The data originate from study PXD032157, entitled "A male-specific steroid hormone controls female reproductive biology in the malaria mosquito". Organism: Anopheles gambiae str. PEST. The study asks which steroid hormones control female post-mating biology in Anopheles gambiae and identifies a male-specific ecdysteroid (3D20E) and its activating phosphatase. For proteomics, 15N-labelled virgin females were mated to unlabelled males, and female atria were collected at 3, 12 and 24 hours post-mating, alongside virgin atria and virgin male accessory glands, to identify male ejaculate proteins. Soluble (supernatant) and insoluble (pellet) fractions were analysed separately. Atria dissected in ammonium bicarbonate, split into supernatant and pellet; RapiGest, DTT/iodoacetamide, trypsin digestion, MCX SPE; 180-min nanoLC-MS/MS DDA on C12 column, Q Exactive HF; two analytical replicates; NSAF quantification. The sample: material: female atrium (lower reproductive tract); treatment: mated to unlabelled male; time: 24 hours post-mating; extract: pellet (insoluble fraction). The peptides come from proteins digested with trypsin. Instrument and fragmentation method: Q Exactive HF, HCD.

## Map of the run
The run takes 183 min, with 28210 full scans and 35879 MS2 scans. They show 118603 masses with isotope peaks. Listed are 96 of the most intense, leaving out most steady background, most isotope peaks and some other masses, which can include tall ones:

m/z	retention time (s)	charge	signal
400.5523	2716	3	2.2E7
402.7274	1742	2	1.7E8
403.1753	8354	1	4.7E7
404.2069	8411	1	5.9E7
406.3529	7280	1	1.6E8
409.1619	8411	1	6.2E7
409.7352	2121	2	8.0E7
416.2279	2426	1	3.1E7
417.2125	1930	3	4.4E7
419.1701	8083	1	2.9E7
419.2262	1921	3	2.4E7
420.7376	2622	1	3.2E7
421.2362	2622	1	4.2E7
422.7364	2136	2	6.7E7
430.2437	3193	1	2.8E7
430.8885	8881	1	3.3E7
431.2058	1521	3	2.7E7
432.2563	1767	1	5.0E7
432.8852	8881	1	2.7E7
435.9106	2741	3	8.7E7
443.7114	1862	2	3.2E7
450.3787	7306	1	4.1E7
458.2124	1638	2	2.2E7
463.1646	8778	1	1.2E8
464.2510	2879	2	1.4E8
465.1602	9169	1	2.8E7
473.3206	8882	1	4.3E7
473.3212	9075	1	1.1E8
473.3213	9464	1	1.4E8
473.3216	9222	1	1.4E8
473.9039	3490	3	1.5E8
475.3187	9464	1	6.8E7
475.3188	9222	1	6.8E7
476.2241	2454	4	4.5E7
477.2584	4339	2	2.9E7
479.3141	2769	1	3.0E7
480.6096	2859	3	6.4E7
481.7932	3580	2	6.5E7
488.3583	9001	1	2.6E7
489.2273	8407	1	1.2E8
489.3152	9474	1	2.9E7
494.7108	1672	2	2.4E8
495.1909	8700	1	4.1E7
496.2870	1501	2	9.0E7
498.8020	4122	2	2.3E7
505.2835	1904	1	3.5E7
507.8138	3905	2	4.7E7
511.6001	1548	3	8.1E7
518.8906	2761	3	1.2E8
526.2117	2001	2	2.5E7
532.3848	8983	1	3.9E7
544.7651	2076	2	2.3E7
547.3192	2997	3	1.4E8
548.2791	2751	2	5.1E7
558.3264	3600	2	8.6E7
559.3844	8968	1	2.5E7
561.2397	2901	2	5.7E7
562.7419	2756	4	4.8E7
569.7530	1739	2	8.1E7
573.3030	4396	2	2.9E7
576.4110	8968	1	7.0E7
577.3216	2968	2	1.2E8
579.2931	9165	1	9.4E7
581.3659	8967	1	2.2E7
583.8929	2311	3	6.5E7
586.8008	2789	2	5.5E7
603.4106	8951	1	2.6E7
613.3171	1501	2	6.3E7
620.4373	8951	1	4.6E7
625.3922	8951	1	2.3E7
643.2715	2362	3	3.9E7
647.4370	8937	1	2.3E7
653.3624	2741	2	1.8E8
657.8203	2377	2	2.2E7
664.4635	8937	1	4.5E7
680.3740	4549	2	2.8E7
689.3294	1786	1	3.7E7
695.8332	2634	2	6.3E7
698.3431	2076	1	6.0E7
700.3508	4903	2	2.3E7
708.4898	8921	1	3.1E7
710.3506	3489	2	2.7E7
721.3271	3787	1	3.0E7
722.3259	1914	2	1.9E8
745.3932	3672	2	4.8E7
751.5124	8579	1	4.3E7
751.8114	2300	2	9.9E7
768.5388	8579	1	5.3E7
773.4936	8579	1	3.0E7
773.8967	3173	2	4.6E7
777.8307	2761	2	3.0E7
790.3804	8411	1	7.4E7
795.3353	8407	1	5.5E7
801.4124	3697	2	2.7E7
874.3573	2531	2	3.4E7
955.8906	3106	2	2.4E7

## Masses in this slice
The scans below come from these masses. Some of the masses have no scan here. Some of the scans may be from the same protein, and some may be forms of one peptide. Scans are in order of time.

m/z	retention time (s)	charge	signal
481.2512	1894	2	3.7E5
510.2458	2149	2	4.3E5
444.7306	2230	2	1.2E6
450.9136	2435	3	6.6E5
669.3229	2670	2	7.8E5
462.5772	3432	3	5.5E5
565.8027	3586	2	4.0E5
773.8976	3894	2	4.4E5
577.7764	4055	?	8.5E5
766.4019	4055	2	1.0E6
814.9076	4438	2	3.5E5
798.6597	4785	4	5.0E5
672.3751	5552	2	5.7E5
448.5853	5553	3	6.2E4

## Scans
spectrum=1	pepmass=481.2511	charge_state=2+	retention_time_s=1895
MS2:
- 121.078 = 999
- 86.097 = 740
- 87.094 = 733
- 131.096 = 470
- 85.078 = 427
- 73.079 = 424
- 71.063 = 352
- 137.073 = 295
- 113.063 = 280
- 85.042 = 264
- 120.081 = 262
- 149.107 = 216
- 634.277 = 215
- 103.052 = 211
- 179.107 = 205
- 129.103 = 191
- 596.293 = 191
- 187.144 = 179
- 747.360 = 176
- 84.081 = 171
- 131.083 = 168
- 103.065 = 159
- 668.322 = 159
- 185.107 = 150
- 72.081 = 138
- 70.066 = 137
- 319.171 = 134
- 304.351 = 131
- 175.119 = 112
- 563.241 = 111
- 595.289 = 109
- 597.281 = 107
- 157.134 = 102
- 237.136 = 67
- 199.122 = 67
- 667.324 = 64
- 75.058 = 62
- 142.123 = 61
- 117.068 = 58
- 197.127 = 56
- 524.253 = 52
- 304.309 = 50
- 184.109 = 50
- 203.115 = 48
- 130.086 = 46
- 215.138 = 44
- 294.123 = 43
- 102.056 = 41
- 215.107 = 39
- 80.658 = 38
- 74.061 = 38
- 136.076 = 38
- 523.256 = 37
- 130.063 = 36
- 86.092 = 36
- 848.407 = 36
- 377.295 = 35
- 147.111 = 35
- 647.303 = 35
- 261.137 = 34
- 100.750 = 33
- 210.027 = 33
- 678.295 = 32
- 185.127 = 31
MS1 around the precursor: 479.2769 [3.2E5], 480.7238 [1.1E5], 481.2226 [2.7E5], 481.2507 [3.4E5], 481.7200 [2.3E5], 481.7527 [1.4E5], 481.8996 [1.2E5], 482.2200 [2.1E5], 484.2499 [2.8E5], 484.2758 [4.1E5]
Assignments:
- imm T, 74.061
- imm L/I, 86.097
- imm E, 102.056
- y1, 175.119
- a2, 187.144
- b2-H2O, 197.127
- b2, 215.138
- y3, 319.171
- y5, 563.241
- y6, 634.277
- y7, 747.360
- y8, 848.407
Best match: LTLAEDGSR (0.99)

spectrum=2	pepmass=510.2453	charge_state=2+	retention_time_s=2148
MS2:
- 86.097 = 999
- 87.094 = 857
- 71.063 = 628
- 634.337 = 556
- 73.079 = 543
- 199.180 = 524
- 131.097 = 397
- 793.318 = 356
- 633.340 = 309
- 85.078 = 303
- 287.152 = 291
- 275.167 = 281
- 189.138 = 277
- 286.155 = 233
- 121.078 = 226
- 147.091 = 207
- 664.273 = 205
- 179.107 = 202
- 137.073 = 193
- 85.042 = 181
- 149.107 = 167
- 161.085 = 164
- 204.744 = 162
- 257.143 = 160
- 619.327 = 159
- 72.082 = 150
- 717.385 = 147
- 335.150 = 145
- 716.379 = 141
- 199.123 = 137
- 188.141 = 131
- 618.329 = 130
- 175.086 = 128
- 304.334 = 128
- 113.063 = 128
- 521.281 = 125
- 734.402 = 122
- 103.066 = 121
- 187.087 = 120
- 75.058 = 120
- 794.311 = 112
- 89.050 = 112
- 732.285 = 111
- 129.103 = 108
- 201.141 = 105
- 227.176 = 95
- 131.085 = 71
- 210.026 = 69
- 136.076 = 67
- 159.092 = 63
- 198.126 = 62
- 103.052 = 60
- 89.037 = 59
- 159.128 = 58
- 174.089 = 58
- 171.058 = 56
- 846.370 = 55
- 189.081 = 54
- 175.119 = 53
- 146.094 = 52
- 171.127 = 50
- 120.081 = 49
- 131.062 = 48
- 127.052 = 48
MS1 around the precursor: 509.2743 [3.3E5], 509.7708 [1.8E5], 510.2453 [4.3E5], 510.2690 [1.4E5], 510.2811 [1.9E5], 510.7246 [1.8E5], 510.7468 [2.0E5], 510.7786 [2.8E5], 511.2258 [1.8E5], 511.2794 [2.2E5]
Assignments:
- imm L/I, 86.097
- y1, 175.119
- a2, 199.180
- b2, 227.176
- y2, 335.150
- y5, 664.273
- y6, 793.318
Best match: LLEGE[Methyl]EC[Carbamidomethyl]R (0.25) or LLEGEE[Methyl]C[Carbamidomethyl]R (0.25)

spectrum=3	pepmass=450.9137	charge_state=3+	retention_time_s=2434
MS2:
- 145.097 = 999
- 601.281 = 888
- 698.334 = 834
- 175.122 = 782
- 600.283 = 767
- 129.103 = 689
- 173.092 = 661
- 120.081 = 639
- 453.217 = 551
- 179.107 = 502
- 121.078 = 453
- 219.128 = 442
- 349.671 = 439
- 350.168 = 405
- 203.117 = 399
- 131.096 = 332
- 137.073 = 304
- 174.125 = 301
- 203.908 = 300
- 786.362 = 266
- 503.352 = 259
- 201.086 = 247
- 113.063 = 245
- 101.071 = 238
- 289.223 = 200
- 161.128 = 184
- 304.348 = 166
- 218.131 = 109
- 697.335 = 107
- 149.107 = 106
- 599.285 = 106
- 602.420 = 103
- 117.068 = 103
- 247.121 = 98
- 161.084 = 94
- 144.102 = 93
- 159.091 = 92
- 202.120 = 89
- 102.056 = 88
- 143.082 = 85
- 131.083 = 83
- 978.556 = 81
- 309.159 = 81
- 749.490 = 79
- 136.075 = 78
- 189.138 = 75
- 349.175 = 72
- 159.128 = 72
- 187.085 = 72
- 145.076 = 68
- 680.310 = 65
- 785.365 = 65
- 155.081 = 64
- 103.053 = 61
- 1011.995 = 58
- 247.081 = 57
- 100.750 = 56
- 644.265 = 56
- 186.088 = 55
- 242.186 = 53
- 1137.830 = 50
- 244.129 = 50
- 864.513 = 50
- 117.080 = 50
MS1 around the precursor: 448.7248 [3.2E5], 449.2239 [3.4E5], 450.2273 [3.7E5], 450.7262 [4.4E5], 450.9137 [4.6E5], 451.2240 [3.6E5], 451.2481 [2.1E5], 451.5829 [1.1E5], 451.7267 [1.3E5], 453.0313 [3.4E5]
Assignments:
- imm E, 102.056
- imm F, 120.081
- y1-H2O, 129.103
- a2, 145.097
- b2-H2O, 155.081
- b2, 173.092
- b3, 244.129
- y2, 289.223
- y4, 503.352
- y5, 602.420
- y6, 749.490
- y7, 864.513
- y8, 978.556
Best match: TAAENDFVTLK[Methyl]K (0.50) or TAAENDFVTLKK[Methyl] (0.25)

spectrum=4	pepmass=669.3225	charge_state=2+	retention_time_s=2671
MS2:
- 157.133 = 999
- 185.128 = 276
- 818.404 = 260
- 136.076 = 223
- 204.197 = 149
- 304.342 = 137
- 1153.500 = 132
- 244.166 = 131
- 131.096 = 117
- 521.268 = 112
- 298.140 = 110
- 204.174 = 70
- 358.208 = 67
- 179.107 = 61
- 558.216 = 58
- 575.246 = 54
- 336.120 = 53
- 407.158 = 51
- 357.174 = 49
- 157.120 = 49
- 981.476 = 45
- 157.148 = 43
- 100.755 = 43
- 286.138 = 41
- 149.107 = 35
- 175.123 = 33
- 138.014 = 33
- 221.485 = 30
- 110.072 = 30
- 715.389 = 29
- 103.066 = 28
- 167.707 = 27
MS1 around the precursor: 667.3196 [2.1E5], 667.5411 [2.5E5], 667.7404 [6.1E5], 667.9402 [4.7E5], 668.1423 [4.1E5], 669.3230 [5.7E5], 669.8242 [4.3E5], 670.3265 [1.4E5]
Assignments:
- imm Y, 136.076
- a2, 157.133
- b2, 185.128
- y2, 244.166
- int IGD, 286.138
- int PAE, 298.140
- int GDY, 336.120
- b4, 357.174
- y3, 358.208
- int EYN, 407.158
- y4, 521.268
- int PAEYN, 575.246
- y7, 818.404
- y8, 981.476
- y10, 1153.500
Best match: AIGDYPAEYNPK (0.99)

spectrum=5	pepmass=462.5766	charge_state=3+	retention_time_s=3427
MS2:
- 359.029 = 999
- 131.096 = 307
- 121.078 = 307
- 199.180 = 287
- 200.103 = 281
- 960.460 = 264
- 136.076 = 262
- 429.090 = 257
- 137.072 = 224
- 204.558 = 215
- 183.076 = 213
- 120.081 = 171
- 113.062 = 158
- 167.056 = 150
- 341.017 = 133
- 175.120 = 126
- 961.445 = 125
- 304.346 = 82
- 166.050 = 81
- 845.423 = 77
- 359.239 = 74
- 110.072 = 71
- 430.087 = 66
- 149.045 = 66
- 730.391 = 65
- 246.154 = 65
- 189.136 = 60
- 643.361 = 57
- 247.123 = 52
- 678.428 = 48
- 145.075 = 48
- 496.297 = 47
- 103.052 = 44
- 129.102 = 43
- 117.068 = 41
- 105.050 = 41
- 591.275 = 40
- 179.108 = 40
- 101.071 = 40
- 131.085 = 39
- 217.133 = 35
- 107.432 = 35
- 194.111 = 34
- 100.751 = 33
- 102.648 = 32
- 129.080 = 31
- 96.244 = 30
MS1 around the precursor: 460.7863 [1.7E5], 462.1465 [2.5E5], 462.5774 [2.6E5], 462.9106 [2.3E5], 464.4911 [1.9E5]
Assignments:
- imm Q, 101.071
- imm H, 110.072
- imm F, 120.081
- y1, 175.120
- b2-NH3, 183.076
- b2, 200.103
- y2, 246.154
- y3, 359.239
- y4, 496.297
- y5, 643.361
- y6, 730.391
- y7, 845.423
- y8, 960.460
Best match: AQLIDDSFHLAR (0.99)

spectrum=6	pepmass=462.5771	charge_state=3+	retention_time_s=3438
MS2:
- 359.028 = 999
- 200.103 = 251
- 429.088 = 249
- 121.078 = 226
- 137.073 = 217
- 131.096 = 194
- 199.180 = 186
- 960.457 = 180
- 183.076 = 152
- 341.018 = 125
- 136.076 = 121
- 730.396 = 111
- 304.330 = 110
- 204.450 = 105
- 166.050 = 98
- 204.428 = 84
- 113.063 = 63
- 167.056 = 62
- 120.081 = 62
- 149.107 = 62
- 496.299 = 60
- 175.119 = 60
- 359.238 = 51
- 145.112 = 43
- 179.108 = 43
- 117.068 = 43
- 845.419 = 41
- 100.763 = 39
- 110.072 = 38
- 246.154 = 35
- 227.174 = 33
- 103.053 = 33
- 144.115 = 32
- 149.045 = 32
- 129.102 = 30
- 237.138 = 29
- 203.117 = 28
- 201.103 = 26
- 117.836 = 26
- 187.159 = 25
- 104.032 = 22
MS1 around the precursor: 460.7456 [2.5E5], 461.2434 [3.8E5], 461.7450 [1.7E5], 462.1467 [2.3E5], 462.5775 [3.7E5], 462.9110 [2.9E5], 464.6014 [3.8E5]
Same precursor as scan 5 and at about the same time. Shared peaks include scan 5's b2, y1, y2, y3, y4, y6, y7 and y8.
Assignments:
- imm H, 110.072
- imm F, 120.081
- y1, 175.119
- b2-NH3, 183.076
- b2, 200.103
- y2, 246.154
- y3, 359.238
- y4, 496.299
- y6, 730.396
- y7, 845.419
- y8, 960.457
Best match: AQLIDDSFHLAR (0.99)

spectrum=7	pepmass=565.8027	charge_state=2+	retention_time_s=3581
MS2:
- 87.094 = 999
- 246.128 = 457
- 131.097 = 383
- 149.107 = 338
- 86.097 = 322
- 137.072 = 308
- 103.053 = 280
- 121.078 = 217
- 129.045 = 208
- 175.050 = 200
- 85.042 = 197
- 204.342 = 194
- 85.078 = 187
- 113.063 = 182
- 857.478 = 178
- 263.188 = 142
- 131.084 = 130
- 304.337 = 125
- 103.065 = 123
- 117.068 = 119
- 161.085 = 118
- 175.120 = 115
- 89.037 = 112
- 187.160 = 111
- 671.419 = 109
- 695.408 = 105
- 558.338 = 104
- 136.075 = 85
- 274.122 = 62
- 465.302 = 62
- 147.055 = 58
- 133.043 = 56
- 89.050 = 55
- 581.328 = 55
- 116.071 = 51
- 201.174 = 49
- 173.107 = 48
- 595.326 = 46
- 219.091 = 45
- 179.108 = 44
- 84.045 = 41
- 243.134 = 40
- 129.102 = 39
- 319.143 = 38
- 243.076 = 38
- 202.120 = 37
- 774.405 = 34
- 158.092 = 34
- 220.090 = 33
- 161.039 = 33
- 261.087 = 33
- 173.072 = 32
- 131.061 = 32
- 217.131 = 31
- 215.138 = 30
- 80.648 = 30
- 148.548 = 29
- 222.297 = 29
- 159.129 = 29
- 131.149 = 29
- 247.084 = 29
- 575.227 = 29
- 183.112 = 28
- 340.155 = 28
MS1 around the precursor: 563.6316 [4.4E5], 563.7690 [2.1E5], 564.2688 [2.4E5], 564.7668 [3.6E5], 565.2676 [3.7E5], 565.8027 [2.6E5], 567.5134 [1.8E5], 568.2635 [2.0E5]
Assignments:
- imm L/I, 86.097
- a1, 133.043
- y1-NH3, 158.092
- y1, 175.120
- a2, 246.128
- b2, 274.122
- y6, 558.338
- y7, 671.419
- y9, 857.478
Best match: C[Carbamidomethyl]IADLGALAAR (0.90)

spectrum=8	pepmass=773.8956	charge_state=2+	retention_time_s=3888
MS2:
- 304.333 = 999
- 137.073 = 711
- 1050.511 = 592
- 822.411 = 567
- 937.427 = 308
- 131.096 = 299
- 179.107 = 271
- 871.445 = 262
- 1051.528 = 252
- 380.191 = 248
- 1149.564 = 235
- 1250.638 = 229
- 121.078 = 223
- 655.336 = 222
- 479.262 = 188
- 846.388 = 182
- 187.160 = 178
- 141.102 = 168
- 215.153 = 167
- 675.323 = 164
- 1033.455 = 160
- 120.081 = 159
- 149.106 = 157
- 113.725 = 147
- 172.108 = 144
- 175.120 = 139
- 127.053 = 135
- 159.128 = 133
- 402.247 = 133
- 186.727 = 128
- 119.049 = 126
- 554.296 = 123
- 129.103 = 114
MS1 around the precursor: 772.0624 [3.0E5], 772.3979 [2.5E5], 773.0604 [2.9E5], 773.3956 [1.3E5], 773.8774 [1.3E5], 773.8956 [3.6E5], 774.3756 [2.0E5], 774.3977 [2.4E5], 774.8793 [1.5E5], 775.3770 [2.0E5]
Assignments:
- imm F, 120.081
- a2, 141.102
- y1, 175.120
- b4-H2O, 380.191
- y3, 402.247
- b5-H2O, 479.262
- y7, 822.411
- y8, 937.427
- y9, 1050.511
- y11, 1250.638
Best match: APQTVIDFGTDLNR (0.90)

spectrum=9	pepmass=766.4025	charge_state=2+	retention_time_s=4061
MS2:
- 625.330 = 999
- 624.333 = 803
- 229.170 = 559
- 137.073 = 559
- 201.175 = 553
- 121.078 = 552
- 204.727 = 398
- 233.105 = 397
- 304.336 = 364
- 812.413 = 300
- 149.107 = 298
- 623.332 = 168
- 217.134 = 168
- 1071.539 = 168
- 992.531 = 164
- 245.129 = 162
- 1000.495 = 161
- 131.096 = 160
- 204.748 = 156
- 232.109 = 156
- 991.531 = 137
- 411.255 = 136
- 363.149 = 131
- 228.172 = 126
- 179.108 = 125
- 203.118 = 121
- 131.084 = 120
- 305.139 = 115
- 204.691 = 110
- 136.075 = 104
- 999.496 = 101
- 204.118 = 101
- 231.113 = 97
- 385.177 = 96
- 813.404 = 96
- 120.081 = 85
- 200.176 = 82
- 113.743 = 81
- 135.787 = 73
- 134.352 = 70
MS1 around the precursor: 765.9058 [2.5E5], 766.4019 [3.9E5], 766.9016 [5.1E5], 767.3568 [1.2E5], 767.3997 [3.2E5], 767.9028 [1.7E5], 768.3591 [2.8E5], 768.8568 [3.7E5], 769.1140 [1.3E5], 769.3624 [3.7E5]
Assignments: nothing assigned
Best match: no reliable match

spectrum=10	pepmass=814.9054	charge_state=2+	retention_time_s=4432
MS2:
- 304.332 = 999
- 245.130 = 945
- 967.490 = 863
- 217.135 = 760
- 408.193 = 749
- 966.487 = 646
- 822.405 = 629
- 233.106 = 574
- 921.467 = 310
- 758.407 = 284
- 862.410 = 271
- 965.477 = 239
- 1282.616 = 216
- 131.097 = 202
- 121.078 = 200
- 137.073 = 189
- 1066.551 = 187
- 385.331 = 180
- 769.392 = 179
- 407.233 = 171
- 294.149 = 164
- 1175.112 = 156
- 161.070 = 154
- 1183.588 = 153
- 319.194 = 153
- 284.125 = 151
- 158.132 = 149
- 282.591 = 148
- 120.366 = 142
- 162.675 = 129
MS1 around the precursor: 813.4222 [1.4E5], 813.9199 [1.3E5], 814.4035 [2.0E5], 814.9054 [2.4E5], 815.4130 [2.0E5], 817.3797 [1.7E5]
Assignments:
- b3, 284.125
- y2, 294.149
- y3, 407.233
- y8-CH4SO, 758.407
- y8, 822.405
- y9, 921.467
Best match: DAPFYLVGSAAEIM[Oxidation]K as its M+1 isotope (0.75)

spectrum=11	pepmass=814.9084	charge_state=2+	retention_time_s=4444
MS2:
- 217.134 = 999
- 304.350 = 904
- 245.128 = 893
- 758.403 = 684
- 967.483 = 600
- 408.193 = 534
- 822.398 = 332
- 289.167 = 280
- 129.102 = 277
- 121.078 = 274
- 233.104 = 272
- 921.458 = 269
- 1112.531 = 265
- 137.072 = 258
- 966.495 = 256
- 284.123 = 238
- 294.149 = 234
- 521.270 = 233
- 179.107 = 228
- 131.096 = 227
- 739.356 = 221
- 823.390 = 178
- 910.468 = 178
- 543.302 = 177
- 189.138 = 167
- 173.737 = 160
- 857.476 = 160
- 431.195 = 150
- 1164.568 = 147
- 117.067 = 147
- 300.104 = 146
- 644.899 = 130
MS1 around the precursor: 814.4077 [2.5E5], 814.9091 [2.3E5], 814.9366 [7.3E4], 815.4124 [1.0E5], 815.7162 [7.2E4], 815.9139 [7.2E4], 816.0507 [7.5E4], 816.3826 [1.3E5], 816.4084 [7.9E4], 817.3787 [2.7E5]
Assignments:
- y1-H2O, 129.102
- b3, 284.123
- y2, 294.149
- b4, 431.195
- y8-CH4SO, 758.403
- y8, 822.398
- y9, 921.458
Best match: DAPFYLVGSAAEIM[Oxidation]K as its M+1 isotope (0.80)

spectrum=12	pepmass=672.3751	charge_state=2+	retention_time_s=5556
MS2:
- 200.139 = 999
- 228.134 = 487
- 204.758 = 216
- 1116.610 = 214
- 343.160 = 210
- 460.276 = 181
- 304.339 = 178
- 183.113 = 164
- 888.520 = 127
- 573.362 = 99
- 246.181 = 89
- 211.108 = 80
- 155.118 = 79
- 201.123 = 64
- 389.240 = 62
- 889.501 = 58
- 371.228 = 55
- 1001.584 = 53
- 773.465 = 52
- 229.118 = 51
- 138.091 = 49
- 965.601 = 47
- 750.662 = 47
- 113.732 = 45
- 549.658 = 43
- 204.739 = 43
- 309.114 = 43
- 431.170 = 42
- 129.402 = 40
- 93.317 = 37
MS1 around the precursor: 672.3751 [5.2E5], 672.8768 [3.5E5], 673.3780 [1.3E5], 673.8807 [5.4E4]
Assignments:
- int SI-H2O, 183.113
- a2, 200.139
- int SI, 201.123
- b2-NH3, 211.108
- b2, 228.134
- int LD, 229.118
- y2, 246.181
- b3, 343.160
- y3-H2O, 371.228
- y3, 389.240
- y4, 460.276
- y5, 573.362
- y7, 773.465
- y8, 888.520
- y9, 1001.584
- y10, 1116.610
Best match: NLDLDSIIAE[Methyl]VK (0.90)

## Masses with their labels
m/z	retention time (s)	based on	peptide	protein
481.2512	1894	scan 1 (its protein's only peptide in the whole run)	LTLAEDGSR	Phosphate carrier protein, mitochondrial (Q7QAQ2) (rests on one peptide)
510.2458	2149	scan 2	LLEGE[Methyl]EC[Carbamidomethyl]R (only a guess)	KRT2 of Homo sapiens (or a close relative), a contaminant, if the peptide is right
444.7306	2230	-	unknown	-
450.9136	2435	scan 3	TAAENDFVTLK[Methyl]K (only a guess)	KRT2 of Homo sapiens (or a close relative), a contaminant, if the peptide is right
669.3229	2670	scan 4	AIGDYPAEYNPK	AGAP012515-PA (Q7QLC5)
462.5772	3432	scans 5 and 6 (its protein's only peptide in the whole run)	AQLIDDSFHLAR	Aminopeptidase (F5HJ52) (rests on one peptide)
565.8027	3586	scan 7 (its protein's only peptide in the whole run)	C[Carbamidomethyl]IADLGALAAR	ATP synthase subunit b (Q7PWZ7) (rests on one peptide)
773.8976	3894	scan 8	APQTVIDFGTDLNR	Peptidase_M14 domain-containing protein (A0A1S4HE41)
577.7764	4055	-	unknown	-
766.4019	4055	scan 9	unknown	-
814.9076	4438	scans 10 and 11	DAPFYLVGSAAEIM[Oxidation]K as its M+1 isotope (uncertain)	Peptidase_M14 domain-containing protein (A0A1S4HE41), if the peptide is right
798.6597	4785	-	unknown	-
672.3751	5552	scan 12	NLDLDSIIAE[Methyl]VK	KRT2 of Homo sapiens (or a close relative), a contaminant
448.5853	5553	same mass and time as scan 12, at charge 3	NLDLDSIIAE[Methyl]VK	KRT2 of Homo sapiens (or a close relative), a contaminant